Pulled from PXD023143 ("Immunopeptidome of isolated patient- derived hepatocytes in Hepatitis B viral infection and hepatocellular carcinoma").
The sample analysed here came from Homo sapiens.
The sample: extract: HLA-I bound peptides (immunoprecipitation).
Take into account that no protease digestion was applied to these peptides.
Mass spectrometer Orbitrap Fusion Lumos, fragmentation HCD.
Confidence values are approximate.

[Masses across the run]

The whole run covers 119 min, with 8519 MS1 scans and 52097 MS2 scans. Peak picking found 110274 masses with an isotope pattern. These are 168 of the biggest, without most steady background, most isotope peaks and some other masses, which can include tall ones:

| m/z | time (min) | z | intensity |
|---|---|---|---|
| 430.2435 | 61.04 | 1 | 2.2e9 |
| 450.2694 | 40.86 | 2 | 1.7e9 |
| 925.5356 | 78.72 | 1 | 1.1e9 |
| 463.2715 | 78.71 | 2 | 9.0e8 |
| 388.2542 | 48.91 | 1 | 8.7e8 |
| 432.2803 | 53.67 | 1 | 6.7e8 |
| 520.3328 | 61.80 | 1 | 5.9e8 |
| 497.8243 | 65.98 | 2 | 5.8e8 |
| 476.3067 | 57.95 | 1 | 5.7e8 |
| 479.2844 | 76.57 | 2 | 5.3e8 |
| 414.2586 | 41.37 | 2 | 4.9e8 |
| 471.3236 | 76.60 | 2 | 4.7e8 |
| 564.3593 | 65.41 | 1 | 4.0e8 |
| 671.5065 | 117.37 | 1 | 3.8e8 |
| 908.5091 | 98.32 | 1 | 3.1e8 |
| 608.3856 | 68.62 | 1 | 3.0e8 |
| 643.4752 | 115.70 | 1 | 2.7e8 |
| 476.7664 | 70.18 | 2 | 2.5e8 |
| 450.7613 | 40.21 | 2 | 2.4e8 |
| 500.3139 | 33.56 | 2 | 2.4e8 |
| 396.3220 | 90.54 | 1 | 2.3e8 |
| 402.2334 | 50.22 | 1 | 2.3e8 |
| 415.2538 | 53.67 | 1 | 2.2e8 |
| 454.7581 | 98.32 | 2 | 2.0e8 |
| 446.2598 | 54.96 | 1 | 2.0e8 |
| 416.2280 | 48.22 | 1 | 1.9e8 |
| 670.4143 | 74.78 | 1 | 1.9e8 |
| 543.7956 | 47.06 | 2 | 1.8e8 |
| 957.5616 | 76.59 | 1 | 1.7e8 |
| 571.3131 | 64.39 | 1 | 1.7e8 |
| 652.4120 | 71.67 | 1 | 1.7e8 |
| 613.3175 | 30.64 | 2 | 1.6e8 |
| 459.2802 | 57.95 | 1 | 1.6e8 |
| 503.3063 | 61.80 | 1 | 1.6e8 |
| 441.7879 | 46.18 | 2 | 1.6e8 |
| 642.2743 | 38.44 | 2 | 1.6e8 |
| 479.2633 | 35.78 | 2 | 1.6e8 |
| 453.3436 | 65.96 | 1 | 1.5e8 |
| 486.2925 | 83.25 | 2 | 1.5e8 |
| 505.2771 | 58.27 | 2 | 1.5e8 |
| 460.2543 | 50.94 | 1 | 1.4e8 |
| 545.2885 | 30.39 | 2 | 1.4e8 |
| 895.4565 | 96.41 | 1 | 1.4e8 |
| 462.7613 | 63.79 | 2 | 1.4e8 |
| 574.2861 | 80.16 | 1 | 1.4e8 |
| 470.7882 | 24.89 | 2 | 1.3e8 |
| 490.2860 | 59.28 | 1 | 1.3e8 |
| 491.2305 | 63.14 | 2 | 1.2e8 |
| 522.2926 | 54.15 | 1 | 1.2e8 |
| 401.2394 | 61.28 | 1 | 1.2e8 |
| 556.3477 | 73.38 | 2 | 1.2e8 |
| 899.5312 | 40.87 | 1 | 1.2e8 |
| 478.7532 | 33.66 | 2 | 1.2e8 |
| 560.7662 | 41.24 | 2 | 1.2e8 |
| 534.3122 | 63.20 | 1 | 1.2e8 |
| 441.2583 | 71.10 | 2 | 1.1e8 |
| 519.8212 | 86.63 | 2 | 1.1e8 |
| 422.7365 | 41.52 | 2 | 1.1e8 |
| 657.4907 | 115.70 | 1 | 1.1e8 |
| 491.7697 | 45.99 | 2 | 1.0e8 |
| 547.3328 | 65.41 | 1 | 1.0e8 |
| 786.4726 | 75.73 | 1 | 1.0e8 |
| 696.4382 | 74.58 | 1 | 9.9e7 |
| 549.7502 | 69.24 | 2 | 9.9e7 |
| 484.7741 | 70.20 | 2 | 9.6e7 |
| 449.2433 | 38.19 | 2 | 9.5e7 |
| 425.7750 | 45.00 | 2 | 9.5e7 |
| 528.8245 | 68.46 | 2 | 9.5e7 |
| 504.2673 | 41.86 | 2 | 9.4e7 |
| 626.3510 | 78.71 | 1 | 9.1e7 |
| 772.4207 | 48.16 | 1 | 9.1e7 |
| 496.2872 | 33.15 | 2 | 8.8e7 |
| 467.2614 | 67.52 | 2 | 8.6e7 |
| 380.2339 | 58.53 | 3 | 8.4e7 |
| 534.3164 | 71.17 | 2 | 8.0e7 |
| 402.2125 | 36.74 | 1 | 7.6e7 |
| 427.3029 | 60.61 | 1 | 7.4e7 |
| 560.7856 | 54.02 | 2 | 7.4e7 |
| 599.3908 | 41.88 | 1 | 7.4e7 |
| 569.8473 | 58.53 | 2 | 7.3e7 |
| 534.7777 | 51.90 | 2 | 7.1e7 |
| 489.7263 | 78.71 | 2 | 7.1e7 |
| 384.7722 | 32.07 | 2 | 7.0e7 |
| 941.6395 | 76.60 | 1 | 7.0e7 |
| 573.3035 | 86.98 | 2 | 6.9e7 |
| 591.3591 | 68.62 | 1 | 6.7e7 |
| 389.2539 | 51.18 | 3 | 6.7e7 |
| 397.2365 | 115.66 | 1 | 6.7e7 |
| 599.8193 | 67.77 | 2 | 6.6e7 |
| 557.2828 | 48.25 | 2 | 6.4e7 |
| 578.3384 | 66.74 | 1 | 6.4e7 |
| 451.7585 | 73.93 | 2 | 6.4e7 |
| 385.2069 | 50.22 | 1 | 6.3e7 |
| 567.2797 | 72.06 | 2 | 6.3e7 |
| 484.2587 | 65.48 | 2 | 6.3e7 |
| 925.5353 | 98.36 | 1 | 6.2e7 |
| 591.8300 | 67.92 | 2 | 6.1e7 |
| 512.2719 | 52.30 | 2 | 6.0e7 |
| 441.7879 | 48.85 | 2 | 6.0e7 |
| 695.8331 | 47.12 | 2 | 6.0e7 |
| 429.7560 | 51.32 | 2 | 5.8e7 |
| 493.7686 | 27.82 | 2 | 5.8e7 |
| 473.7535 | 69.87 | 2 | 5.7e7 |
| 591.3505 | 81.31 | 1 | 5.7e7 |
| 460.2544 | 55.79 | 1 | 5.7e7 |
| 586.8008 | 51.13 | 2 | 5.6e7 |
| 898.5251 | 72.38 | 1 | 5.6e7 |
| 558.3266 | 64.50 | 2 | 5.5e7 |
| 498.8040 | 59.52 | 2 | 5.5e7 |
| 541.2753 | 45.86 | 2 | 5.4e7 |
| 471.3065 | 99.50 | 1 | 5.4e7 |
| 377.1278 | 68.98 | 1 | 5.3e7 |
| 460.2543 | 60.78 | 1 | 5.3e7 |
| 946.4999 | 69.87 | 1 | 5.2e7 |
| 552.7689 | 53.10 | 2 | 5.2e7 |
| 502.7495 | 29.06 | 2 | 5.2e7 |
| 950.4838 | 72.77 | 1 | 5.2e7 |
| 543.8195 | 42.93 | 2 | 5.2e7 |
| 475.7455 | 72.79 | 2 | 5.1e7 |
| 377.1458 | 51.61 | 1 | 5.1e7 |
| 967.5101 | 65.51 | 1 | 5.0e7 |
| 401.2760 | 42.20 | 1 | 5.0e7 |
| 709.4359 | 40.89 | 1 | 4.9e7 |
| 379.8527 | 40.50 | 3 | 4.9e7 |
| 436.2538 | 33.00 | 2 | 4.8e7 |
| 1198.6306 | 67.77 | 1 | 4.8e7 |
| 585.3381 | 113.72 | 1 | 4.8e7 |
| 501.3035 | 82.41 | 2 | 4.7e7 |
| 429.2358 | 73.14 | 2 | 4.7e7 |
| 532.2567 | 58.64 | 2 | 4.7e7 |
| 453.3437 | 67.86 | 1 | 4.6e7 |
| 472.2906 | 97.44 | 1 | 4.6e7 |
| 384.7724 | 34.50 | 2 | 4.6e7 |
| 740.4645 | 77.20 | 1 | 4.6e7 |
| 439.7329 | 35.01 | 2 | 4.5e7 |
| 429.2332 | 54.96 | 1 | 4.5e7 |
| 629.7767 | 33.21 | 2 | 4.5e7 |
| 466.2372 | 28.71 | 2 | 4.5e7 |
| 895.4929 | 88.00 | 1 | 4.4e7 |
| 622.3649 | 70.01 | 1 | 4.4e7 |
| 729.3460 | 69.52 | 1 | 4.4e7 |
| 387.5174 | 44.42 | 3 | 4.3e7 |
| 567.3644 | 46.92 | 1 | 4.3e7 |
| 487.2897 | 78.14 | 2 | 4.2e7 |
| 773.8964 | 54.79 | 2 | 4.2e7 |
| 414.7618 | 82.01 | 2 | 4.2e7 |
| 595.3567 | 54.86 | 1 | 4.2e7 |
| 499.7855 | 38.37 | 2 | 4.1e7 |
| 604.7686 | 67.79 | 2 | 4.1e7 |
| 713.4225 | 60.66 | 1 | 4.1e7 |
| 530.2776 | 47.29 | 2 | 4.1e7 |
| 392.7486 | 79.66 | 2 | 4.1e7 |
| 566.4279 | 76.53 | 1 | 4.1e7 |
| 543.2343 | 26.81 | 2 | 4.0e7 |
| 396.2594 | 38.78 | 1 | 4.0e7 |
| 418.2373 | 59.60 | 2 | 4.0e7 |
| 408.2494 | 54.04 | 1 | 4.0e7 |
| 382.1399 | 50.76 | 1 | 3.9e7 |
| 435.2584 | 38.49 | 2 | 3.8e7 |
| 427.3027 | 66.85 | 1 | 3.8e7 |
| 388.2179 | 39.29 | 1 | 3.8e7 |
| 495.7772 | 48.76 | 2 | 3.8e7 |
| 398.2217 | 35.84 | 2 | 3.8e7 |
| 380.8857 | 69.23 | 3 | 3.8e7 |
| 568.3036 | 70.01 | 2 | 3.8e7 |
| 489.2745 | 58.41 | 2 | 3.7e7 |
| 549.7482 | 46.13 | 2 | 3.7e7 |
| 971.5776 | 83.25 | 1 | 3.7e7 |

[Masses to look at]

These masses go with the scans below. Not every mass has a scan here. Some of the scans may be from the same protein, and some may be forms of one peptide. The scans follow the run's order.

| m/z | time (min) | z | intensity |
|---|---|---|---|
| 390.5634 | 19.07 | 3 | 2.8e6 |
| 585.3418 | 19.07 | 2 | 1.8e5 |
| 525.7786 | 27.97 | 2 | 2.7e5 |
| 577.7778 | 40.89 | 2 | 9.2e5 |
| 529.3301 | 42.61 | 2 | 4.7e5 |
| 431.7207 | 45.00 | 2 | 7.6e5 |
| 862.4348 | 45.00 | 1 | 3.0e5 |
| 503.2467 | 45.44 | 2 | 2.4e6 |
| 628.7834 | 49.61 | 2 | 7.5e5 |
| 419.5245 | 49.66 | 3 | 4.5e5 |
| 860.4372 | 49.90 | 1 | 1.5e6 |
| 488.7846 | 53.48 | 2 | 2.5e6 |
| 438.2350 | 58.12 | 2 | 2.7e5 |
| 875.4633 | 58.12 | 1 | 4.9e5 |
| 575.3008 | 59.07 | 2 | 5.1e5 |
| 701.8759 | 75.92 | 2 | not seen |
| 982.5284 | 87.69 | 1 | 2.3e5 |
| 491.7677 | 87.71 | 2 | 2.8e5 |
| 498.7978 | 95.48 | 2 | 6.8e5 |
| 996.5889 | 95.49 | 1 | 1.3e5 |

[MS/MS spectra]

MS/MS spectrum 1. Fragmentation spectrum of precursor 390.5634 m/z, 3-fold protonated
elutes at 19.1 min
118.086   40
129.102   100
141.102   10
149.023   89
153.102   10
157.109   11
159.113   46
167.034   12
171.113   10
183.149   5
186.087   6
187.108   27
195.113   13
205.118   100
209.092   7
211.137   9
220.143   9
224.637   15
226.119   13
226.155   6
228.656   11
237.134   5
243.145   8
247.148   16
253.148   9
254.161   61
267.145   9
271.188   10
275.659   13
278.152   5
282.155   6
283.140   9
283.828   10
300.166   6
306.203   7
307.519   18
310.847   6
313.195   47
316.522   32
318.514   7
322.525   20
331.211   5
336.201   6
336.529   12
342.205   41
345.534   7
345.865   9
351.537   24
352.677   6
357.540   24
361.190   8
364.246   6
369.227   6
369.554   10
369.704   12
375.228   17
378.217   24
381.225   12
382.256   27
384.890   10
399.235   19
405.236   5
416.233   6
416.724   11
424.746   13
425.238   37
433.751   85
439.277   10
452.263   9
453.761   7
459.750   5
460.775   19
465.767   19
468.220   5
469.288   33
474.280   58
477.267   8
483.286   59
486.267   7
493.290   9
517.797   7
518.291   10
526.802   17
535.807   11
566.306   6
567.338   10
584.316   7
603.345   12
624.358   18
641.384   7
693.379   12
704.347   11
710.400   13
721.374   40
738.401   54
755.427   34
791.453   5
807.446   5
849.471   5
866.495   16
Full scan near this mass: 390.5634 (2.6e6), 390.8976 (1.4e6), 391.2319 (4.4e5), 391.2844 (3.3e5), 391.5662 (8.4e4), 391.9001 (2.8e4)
Call: RPKGQGNKVSV
How sure: confident, 99%
Marked peaks:
| m/z | ion |
|---|---|
| 118.086 | y1 |
| 205.118 | y2 |
| 603.345 | y6 |
| 254.161 | b2 |
| 382.256 | b3 |
| 439.277 | b4 |
| 220.143 | b4^2 |
| 567.338 | b5 |
| 624.358 | b6 |
| 738.401 | b7 |
| 369.704 | b7^2 |
| 866.495 | b8 |
| 433.751 | b8^2 |
| 483.286 | b9^2 |
| 526.802 | b10^2 |
| 187.108 | y2-H2O |
| 237.134 | b2-NH3 |
| 364.246 | b3-H2O |
| 211.137 | b4-H2O^2 |
| 275.659 | b5-NH3^2 |
| 721.374 | b7-NH3 |
| 361.190 | b7-NH3^2 |
| 849.471 | b8-NH3 |
| 424.746 | b8-H2O^2 |
| 425.238 | b8-NH3^2 |
| 474.280 | b9-H2O^2 |
| 517.797 | b10-H2O^2 |
| 518.291 | b10-NH3^2 |
| 384.890 | prec-NH3^3 |
| 186.087 | int GQ |
| 226.155 | int PK |
| 243.145 | int NK |
| 300.166 | int GNK |
| 399.235 | int GNKV |

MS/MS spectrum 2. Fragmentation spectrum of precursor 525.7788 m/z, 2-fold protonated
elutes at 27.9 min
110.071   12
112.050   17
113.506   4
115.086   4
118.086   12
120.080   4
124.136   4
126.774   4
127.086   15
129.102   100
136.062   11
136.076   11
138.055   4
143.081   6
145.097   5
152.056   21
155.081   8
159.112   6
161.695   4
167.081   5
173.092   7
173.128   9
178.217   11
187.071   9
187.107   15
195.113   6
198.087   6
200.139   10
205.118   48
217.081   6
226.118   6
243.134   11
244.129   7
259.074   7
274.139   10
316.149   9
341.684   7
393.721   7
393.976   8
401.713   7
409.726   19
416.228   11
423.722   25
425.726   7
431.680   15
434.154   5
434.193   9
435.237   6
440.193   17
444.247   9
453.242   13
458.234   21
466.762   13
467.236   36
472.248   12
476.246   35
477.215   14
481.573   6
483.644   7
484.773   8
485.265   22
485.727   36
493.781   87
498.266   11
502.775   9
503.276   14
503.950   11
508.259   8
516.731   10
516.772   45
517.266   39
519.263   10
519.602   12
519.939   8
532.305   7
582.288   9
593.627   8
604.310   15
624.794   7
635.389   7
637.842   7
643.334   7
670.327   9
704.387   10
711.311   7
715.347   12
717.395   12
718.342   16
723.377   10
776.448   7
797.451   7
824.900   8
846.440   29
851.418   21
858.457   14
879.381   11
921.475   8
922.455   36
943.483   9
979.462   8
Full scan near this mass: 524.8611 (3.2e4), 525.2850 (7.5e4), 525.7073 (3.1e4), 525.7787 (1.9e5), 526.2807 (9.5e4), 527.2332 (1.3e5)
Call: KAM(ox)EKLESV
How sure: confident, 99%
Marked peaks:
| m/z | ion |
|---|---|
| 118.086 | y1 |
| 205.118 | y2 |
| 704.387 | y6 |
| 851.418 | y7 |
| 922.455 | y8 |
| 200.139 | b2 |
| 604.310 | b5 |
| 717.395 | b6 |
| 846.440 | b7 |
| 423.722 | b7^2 |
| 467.236 | b8^2 |
| 187.107 | y2-H2O |
| 316.149 | y3-H2O |
| 858.457 | y8-CH4SO |
| 458.234 | b8-H2O^2 |
| 493.781 | prec-CH4SO^2 |
| 516.772 | prec-H2O^2 |
| 517.266 | prec-NH3^2 |

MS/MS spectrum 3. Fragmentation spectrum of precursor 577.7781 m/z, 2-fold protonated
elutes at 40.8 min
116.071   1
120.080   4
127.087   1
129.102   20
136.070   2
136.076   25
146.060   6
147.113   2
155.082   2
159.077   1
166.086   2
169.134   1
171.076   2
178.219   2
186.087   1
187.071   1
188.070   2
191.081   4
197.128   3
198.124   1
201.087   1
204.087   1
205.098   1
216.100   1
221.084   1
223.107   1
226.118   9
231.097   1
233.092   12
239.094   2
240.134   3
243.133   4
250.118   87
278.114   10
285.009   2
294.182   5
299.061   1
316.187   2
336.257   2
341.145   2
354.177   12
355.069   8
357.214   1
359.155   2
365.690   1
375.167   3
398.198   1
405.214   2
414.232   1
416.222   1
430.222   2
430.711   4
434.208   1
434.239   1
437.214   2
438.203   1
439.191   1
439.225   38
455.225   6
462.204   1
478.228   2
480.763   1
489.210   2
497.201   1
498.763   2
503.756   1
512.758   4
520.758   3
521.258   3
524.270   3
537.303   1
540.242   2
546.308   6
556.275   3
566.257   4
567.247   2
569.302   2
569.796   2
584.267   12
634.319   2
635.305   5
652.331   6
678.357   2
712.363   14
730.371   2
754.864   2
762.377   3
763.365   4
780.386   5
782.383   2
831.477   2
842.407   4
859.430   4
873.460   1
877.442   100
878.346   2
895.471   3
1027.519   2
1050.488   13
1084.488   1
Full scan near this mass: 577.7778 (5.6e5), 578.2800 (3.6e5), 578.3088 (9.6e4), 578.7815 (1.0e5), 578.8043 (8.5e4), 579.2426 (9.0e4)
Call: NYPQQTEKF
How sure: confident, 99%
Marked peaks:
| m/z | ion |
|---|---|
| 166.086 | y1 |
| 294.182 | y2 |
| 524.270 | y4 |
| 652.331 | y5 |
| 780.386 | y6 |
| 877.442 | y7 |
| 439.225 | y7^2 |
| 520.758 | y8^2 |
| 278.114 | b2 |
| 375.167 | b3 |
| 405.214 | y3-H2O |
| 634.319 | y5-H2O |
| 635.305 | y5-NH3 |
| 762.377 | y6-H2O |
| 763.365 | y6-NH3 |
| 859.430 | y7-H2O |
| 430.222 | y7-H2O^2 |
| 430.711 | y7-NH3^2 |
| 250.118 | a2 |
| 198.124 | int PQ-CO |
| 226.118 | int PQ |
| 231.097 | int TE |
| 341.145 | int QTE-H2O |
| 354.177 | int PQQ |
| 359.155 | int QTE |
| 455.225 | int PQQT |
| 584.267 | int PQQTE |
| 712.363 | int PQQTEK |
| 120.080 | imm. F |
| 136.076 | imm. Y |

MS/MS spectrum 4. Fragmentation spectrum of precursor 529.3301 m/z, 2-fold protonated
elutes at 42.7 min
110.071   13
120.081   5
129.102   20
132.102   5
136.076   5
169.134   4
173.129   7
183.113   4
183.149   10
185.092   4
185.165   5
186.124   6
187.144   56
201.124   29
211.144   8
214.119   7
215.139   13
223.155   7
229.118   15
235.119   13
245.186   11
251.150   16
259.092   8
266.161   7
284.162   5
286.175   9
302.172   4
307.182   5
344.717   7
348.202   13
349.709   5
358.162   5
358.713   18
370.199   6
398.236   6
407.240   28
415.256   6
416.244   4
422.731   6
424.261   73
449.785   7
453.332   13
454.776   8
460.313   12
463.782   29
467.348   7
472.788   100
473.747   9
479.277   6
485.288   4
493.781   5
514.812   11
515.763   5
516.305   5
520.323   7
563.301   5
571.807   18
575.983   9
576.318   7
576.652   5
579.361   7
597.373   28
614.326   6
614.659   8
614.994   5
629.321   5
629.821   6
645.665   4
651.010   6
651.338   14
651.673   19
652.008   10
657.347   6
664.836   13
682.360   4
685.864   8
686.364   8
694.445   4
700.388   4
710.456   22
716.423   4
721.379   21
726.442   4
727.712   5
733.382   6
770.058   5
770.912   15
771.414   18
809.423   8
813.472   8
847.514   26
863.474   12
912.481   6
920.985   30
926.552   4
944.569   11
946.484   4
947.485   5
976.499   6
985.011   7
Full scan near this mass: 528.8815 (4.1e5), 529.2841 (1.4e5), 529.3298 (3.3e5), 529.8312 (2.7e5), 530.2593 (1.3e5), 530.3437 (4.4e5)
Call: IPHIHKSLI
How sure: confident, 99%
Marked peaks:
| m/z | ion |
|---|---|
| 132.102 | y1 |
| 245.186 | y2 |
| 460.313 | y4 |
| 597.373 | y5 |
| 710.456 | y6 |
| 847.514 | y7 |
| 424.261 | y7^2 |
| 944.569 | y8 |
| 472.788 | y8^2 |
| 211.144 | b2 |
| 348.202 | b3 |
| 726.442 | b6 |
| 813.472 | b7 |
| 407.240 | b7^2 |
| 926.552 | b8 |
| 463.782 | b8^2 |
| 579.361 | y5-H2O |
| 415.256 | y7-H2O^2 |
| 398.236 | b7-H2O^2 |
| 454.776 | b8-H2O^2 |
| 183.149 | a2 |
| 520.323 | prec-H2O^2 |
| 516.305 | int HIHK |
| 700.388 | int PHIHKS |
| 110.071 | imm. H |

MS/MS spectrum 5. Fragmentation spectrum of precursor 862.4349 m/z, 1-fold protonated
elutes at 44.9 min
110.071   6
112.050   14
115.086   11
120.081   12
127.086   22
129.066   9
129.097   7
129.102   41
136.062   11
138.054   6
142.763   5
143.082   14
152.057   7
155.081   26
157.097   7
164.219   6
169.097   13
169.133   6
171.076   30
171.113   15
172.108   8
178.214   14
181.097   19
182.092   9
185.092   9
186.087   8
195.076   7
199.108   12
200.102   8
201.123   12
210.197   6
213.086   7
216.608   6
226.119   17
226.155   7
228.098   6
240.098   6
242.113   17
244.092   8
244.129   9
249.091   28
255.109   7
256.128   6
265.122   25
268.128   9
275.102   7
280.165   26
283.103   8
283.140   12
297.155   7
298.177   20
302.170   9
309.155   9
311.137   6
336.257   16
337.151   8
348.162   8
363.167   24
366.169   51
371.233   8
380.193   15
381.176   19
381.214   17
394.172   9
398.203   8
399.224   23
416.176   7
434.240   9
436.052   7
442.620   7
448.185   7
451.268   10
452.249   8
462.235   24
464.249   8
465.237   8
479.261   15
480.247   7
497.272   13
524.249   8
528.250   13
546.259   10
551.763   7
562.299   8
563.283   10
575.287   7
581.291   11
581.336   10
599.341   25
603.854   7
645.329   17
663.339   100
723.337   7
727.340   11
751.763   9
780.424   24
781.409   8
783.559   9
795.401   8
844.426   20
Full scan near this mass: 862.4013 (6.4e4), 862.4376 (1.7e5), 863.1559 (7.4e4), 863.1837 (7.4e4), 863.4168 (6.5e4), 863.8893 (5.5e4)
Call: QAPTVTM(ox)V
How sure: confident, 99%
Marked peaks:
| m/z | ion |
|---|---|
| 265.122 | y2 |
| 366.169 | y3 |
| 465.237 | y4 |
| 663.339 | y6 |
| 200.102 | b2 |
| 297.155 | b3 |
| 398.203 | b4 |
| 497.272 | b5 |
| 201.123 | y2-CH4SO |
| 302.170 | y3-CH4SO |
| 599.341 | y6-CH4SO |
| 645.329 | y6-H2O |
| 380.193 | b4-H2O |
| 381.176 | b4-NH3 |
| 479.261 | b5-H2O |
| 480.247 | b5-NH3 |
| 581.291 | b6-NH3 |
| 727.340 | b7-H2O |
| 172.108 | a2 |
| 844.426 | prec-H2O |
| 280.165 | int PTV-H2O |
| 298.177 | int PTV |
| 399.224 | int PTVT |
| 546.259 | int PTVTM(ox) |

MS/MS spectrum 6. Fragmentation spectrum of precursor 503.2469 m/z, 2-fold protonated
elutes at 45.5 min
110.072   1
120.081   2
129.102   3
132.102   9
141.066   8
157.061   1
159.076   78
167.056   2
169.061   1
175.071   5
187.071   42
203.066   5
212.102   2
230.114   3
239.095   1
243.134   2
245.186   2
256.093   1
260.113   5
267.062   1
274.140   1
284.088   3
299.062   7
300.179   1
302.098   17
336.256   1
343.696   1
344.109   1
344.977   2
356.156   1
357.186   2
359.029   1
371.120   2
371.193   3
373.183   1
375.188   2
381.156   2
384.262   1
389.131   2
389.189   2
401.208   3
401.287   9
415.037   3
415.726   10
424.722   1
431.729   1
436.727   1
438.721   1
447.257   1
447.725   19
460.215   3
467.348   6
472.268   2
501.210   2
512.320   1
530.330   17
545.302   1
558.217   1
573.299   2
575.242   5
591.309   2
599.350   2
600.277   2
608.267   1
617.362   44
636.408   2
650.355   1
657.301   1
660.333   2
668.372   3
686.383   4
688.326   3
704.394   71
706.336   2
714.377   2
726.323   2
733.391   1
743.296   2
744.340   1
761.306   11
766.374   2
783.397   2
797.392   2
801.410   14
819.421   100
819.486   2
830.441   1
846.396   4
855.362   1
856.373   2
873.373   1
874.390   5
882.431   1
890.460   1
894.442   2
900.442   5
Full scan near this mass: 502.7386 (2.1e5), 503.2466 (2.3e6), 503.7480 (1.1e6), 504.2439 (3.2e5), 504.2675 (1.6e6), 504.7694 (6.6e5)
Call: DADSSERII
How sure: confident, 99%
Marked peaks:
| m/z | ion |
|---|---|
| 132.102 | y1 |
| 245.186 | y2 |
| 401.287 | y3 |
| 530.330 | y4 |
| 617.362 | y5 |
| 704.394 | y6 |
| 819.421 | y7 |
| 890.460 | y8 |
| 187.071 | b2 |
| 302.098 | b3 |
| 389.131 | b4 |
| 761.306 | b7 |
| 381.156 | b7^2 |
| 874.390 | b8 |
| 384.262 | y3-NH3 |
| 512.320 | y4-H2O |
| 599.350 | y5-H2O |
| 300.179 | y5-H2O^2 |
| 686.383 | y6-H2O |
| 343.696 | y6-H2O^2 |
| 801.410 | y7-H2O |
| 401.208 | y7-H2O^2 |
| 436.727 | y8-H2O^2 |
| 169.061 | b2-H2O |
| 284.088 | b3-H2O |
| 371.120 | b4-H2O |
| 743.296 | b7-H2O |
| 856.373 | b8-H2O |
| 159.076 | a2 |
| 846.396 | a8 |
| 157.061 | int SS-H2O |
| 175.071 | int SS |
| 203.066 | int DS |
| 373.183 | int SER |
| 460.215 | int SSER |

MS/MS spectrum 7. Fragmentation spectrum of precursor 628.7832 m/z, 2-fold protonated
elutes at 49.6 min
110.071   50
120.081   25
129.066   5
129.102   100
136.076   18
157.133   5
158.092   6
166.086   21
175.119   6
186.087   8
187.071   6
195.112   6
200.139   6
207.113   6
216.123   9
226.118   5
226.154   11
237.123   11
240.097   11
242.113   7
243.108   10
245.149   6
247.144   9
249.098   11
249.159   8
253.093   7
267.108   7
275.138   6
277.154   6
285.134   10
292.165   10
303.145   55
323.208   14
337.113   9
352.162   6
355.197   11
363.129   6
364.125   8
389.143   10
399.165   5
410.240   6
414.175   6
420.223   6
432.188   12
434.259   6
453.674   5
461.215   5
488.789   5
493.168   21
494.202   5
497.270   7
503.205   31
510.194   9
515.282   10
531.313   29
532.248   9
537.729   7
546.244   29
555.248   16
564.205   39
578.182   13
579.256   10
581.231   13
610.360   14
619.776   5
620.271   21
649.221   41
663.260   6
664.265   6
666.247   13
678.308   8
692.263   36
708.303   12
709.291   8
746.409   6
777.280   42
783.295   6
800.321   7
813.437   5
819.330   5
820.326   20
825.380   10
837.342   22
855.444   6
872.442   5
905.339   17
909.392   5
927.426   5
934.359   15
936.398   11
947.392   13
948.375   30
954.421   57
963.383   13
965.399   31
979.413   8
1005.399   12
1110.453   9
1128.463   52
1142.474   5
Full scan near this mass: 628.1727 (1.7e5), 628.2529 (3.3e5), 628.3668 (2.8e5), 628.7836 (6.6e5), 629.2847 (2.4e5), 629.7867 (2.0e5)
Call: KYQEEFEHF
How sure: confident, 99%
Marked peaks:
| m/z | ion |
|---|---|
| 166.086 | y1 |
| 303.145 | y2 |
| 432.188 | y3 |
| 579.256 | y4 |
| 708.303 | y5 |
| 837.342 | y6 |
| 965.399 | y7 |
| 1128.463 | y8 |
| 292.165 | b2 |
| 420.223 | b3 |
| 275.138 | b4^2 |
| 678.308 | b5 |
| 825.380 | b6 |
| 954.421 | b7 |
| 546.244 | b8^2 |
| 285.134 | y2-H2O |
| 414.175 | y3-H2O |
| 819.330 | y6-H2O |
| 947.392 | y7-H2O |
| 948.375 | y7-NH3 |
| 1110.453 | y8-H2O |
| 537.729 | b8-NH3^2 |
| 619.776 | prec-H2O^2 |
| 620.271 | prec-NH3^2 |
| 110.071 | imm. H |
| 120.081 | imm. F |
| 136.076 | imm. Y |

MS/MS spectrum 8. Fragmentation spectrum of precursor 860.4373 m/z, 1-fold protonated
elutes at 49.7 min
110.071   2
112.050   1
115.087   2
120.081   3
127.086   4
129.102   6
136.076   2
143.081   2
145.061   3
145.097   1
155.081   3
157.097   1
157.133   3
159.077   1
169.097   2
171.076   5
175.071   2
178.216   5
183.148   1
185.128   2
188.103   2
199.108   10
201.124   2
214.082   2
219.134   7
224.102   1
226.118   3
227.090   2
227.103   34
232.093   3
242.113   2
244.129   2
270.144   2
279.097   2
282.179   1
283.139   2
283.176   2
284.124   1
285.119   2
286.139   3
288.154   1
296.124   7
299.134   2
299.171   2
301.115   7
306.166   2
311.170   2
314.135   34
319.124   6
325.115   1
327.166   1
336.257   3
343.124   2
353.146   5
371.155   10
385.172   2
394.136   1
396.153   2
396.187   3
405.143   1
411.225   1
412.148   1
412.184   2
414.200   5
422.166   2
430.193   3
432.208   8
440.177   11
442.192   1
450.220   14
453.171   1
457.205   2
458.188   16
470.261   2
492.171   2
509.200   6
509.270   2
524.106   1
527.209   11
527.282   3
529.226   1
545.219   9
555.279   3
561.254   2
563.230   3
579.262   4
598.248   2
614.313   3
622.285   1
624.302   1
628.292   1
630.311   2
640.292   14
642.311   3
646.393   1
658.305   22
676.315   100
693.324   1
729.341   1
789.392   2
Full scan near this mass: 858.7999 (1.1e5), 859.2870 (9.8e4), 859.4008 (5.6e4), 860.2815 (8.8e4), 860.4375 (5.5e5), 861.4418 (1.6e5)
Call: PESGSSLAL
How sure: likely, 80%
Runners-up: ALPESGSSL (unlikely, 5%)
More than one peptide fits the precursor and some of the fragments.
Marked peaks (first sequence):
| m/z | ion |
|---|---|
| 227.103 | b2 |
| 314.135 | b3 |
| 371.155 | b4 |
| 458.188 | b5 |
| 545.219 | b6 |
| 658.305 | b7 |
| 729.341 | b8 |
| 185.128 | y2-H2O |
| 353.146 | b4-H2O |
| 440.177 | b5-H2O |
| 527.209 | b6-H2O |
| 640.292 | b7-H2O |
| 199.108 | a2 |
| 286.139 | a3 |
| 430.193 | a5 |
| 630.311 | a7 |
| 214.082 | int SGS-H2O |
| 232.093 | int SGS |
| 270.144 | int SSL-H2O |
| 288.154 | int SSL |
| 319.124 | int SGSS |

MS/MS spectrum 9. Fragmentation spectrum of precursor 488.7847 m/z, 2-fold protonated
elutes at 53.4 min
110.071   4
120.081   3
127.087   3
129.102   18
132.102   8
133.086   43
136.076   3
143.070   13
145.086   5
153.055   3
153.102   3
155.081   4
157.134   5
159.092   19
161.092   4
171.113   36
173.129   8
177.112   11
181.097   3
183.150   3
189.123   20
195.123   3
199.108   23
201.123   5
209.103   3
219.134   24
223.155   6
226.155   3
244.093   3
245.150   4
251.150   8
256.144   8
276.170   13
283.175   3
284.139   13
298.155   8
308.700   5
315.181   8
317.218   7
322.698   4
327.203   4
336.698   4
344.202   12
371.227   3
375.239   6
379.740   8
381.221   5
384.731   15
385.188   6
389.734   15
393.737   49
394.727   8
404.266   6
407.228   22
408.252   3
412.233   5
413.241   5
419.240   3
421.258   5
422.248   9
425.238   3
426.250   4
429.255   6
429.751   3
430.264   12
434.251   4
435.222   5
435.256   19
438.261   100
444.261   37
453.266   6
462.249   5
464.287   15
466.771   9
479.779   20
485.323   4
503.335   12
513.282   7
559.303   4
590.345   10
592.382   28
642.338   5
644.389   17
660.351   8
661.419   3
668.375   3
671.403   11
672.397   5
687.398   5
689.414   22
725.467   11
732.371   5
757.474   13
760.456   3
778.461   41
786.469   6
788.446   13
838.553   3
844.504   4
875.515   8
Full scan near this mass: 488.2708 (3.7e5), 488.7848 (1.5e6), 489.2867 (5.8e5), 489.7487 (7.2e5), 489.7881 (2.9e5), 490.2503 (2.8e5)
Call: TPWKFKVA
How sure: confident, 99%
Marked peaks:
| m/z | ion |
|---|---|
| 189.123 | y2 |
| 317.218 | y3 |
| 464.287 | y4 |
| 592.382 | y5 |
| 778.461 | y6 |
| 389.734 | y6^2 |
| 875.515 | y7 |
| 438.261 | y7^2 |
| 199.108 | b2 |
| 385.188 | b3 |
| 513.282 | b4 |
| 660.351 | b5 |
| 788.446 | b6 |
| 394.727 | b6^2 |
| 444.261 | b7^2 |
| 381.221 | y6-NH3^2 |
| 429.751 | y7-NH3^2 |
| 181.097 | b2-H2O |
| 642.338 | b5-H2O |
| 435.256 | b7-H2O^2 |
| 171.113 | a2 |
| 760.456 | a6 |
| 479.779 | prec-H2O^2 |
| 256.144 | int PW-CO |
| 276.170 | int KF |
| 284.139 | int PW |
| 315.181 | int WK |
| 375.239 | int FKV |
| 404.266 | int KFK |
| 412.233 | int PWK |
| 462.249 | int WKF |
| 503.335 | int KFKV |
| 559.303 | int PWKF |
| 590.345 | int WKFK |
| 687.398 | int PWKFK |
| 786.469 | int PWKFKV |
| 120.081 | imm. F |
| 159.092 | imm. W |

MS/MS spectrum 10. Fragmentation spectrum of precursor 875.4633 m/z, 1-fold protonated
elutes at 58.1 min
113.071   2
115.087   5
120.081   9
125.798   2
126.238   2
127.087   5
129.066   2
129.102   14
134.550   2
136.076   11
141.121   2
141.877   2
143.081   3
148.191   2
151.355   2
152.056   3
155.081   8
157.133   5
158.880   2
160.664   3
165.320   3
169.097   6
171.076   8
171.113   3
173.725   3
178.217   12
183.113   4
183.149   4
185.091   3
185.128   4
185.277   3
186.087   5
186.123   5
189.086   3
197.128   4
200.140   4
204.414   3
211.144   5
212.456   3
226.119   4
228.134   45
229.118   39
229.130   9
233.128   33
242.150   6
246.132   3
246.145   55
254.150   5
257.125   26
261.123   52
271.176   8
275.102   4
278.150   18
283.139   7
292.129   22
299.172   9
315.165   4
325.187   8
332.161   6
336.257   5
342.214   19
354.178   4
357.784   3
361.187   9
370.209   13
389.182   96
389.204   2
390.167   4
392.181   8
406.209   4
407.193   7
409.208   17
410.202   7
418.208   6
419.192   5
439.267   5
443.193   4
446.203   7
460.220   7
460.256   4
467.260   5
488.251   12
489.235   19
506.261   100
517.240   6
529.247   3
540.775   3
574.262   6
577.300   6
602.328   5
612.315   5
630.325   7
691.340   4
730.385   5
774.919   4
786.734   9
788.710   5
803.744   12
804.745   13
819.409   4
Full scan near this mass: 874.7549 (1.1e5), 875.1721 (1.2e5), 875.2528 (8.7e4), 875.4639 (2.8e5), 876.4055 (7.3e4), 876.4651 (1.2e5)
Call: ALGGAPYQV
How sure: confident, 99%
Marked peaks:
| m/z | ion |
|---|---|
| 246.145 | y2 |
| 409.208 | y3 |
| 506.261 | y4 |
| 577.300 | y5 |
| 691.340 | y7 |
| 185.128 | b2 |
| 242.150 | b3 |
| 299.172 | b4 |
| 370.209 | b5 |
| 467.260 | b6 |
| 630.325 | b7 |
| 228.134 | y2-H2O |
| 488.251 | y4-H2O |
| 489.235 | y4-NH3 |
| 612.315 | b7-H2O |
| 157.133 | a2 |
| 271.176 | a4 |
| 342.214 | a5 |
| 439.267 | a6 |
| 602.328 | a7 |
| 186.087 | int GGA |
| 226.119 | int GAP |
| 283.139 | int GGAP |
| 332.161 | int APY |
| 389.182 | int PYQ |
| 460.220 | int APYQ |
| 136.076 | imm. Y |

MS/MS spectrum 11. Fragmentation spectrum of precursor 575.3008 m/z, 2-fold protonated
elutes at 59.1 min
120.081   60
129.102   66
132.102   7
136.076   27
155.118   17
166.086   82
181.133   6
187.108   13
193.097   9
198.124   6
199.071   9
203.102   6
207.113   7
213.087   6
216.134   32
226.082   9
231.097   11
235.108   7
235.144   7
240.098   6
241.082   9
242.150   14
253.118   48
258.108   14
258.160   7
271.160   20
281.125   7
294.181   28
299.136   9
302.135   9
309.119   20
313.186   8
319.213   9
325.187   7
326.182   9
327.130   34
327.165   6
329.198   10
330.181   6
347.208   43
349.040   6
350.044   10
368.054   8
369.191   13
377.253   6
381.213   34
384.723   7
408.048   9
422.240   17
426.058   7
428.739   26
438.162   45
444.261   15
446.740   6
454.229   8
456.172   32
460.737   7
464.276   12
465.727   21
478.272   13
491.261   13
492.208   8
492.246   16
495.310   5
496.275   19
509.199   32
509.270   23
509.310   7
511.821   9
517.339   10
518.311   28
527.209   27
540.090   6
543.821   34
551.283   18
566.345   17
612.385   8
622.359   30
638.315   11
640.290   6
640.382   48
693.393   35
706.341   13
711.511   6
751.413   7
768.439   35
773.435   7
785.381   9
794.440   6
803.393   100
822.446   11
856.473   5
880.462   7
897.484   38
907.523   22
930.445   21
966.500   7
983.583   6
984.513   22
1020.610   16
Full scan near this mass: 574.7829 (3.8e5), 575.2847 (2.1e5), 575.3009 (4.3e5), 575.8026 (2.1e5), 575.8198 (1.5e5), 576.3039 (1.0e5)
Call: KFAPPVQESF
How sure: confident, 99%
Marked peaks:
| m/z | ion |
|---|---|
| 166.086 | y1 |
| 253.118 | y2 |
| 706.341 | y6 |
| 803.393 | y7 |
| 347.208 | b3 |
| 444.261 | b4 |
| 271.160 | b5^2 |
| 640.382 | b6 |
| 768.439 | b7 |
| 384.723 | b7^2 |
| 897.484 | b8 |
| 984.513 | b9 |
| 235.108 | y2-H2O |
| 492.208 | y4-H2O |
| 785.381 | y7-H2O |
| 258.160 | b2-H2O |
| 329.198 | b3-H2O |
| 330.181 | b3-NH3 |
| 751.413 | b7-NH3 |
| 880.462 | b8-NH3 |
| 966.500 | b9-H2O |
| 319.213 | a3 |
| 612.385 | a6 |
| 294.181 | int PPV |
| 325.187 | int PVQ |
| 422.240 | int PPVQ |
| 454.229 | int PVQE |
| 551.283 | int PPVQE |
| 638.315 | int PPVQES |
| 120.081 | imm. F |

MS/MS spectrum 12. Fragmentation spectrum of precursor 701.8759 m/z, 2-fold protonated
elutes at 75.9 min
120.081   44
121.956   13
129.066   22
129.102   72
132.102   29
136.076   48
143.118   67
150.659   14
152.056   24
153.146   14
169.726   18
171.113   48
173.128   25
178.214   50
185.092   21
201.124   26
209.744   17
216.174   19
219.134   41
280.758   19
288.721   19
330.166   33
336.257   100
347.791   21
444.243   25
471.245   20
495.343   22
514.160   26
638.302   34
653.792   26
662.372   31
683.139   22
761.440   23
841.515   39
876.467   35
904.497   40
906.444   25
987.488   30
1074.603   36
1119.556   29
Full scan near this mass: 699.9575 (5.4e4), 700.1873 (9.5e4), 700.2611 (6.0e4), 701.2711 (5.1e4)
Call: GLLDQDVSDKLSL
How sure: confident, 99%
Marked peaks:
| m/z | ion |
|---|---|
| 132.102 | y1 |
| 219.134 | y2 |
| 662.372 | y6 |
| 761.440 | y7 |
| 876.467 | y8 |
| 1119.556 | y10 |
| 171.113 | b2 |
| 201.124 | y2-H2O |
| 143.118 | a2 |
| 444.243 | int SDKL |

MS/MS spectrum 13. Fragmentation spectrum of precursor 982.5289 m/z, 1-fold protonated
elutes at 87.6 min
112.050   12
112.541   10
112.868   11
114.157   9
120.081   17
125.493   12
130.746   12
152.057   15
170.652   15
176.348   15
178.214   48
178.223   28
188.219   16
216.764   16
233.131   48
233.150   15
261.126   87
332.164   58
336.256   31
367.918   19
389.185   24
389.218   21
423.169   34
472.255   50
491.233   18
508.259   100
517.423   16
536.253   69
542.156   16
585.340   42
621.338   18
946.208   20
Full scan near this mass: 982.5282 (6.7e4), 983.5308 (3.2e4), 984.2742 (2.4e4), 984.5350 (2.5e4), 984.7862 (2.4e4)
Call: M(ox)LAGFITTL
How sure: confident, 99%
Marked peaks:
| m/z | ion |
|---|---|
| 233.150 | y2 |
| 261.126 | b2 |
| 332.164 | b3 |
| 389.185 | b4 |
| 536.253 | b5 |
| 472.255 | b5-CH4SO |
| 585.340 | b6-CH4SO |
| 233.131 | a2 |
| 508.259 | a5 |
| 389.218 | int LAGF |
| 120.081 | imm. F |

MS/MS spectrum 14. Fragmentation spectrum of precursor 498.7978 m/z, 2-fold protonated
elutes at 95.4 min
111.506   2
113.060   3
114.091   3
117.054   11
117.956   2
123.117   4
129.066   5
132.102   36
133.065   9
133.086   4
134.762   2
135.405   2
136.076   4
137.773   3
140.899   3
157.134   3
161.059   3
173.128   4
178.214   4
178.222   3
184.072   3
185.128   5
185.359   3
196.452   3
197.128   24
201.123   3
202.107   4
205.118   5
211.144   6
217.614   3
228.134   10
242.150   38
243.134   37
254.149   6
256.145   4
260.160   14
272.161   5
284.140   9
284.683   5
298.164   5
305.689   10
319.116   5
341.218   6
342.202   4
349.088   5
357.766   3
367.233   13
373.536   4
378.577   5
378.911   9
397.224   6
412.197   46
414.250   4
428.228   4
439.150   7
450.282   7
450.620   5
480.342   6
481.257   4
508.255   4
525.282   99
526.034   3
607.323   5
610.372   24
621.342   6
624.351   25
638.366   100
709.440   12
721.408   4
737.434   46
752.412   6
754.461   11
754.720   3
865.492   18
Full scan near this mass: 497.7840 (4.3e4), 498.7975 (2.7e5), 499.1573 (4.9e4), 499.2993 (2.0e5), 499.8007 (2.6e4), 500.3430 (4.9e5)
Call: LPWQIVQI
How sure: confident, 99%
Marked peaks:
| m/z | ion |
|---|---|
| 132.102 | y1 |
| 260.160 | y2 |
| 211.144 | b2 |
| 397.224 | b3 |
| 525.282 | b4 |
| 638.366 | b5 |
| 737.434 | b6 |
| 865.492 | b7 |
| 114.091 | y1-H2O |
| 242.150 | y2-H2O |
| 243.134 | y2-NH3 |
| 341.218 | y3-H2O |
| 342.202 | y3-NH3 |
| 508.255 | b4-NH3 |
| 621.342 | b5-NH3 |
| 610.372 | a5 |
| 709.440 | a6 |
| 228.134 | int VQ |
| 256.145 | int PW-CO |
| 284.140 | int PW |
| 412.197 | int PWQ |
| 428.228 | int WQI |
| 624.351 | int PWQIV |
| 752.412 | int PWQIVQ |

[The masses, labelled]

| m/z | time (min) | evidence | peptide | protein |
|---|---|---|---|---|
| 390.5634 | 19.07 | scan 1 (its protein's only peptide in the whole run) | RPKGQGNKVSV | YTHDF3 (rests on one peptide) |
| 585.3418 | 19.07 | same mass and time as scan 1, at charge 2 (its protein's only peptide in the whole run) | RPKGQGNKVSV | YTHDF3 (rests on one peptide) |
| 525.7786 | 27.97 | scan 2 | KAM(ox)EKLESV | SMC1A |
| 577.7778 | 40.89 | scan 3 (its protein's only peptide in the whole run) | NYPQQTEKF | NR5A2 (rests on one peptide) |
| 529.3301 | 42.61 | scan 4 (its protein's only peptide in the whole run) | IPHIHKSLI | H2AZ1 (or a close relative) (rests on one peptide) |
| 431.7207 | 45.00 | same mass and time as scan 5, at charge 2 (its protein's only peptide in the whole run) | QAPTVTM(ox)V | FOXK1 (rests on one peptide) |
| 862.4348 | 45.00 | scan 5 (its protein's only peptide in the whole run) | QAPTVTM(ox)V | FOXK1 (rests on one peptide) |
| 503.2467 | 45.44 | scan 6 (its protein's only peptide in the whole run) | DADSSERII | HMCES (rests on one peptide) |
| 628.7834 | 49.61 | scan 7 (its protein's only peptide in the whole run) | KYQEEFEHF | LMAN1 (rests on one peptide) |
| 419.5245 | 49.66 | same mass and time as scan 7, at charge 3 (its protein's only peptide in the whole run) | KYQEEFEHF | LMAN1 (rests on one peptide) |
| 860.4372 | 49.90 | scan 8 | PESGSSLAL (uncertain) | - |
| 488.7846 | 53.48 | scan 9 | TPWKFKVA | JAK1 |
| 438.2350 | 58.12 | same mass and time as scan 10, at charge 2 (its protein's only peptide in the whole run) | ALGGAPYQV | MFSD2A (rests on one peptide) |
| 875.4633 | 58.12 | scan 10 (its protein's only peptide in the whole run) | ALGGAPYQV | MFSD2A (rests on one peptide) |
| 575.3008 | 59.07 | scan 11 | KFAPPVQESF | ATP8B1 |
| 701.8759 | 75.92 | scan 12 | GLLDQDVSDKLSL | ATP8B1 |
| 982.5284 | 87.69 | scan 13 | M(ox)LAGFITTL | TMEM242 |
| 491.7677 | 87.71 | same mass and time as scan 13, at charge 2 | M(ox)LAGFITTL | TMEM242 |
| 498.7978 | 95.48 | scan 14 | LPWQIVQI | POLE |
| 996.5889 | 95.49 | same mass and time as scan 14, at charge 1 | LPWQIVQI | POLE |

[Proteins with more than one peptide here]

- Scans 11 and 12: 2 peptides of Phospholipid-transporting ATPase IC (ATP8B1, O43520). These scans cover residues 781-790 and 1001-1013 of its 1251 residues.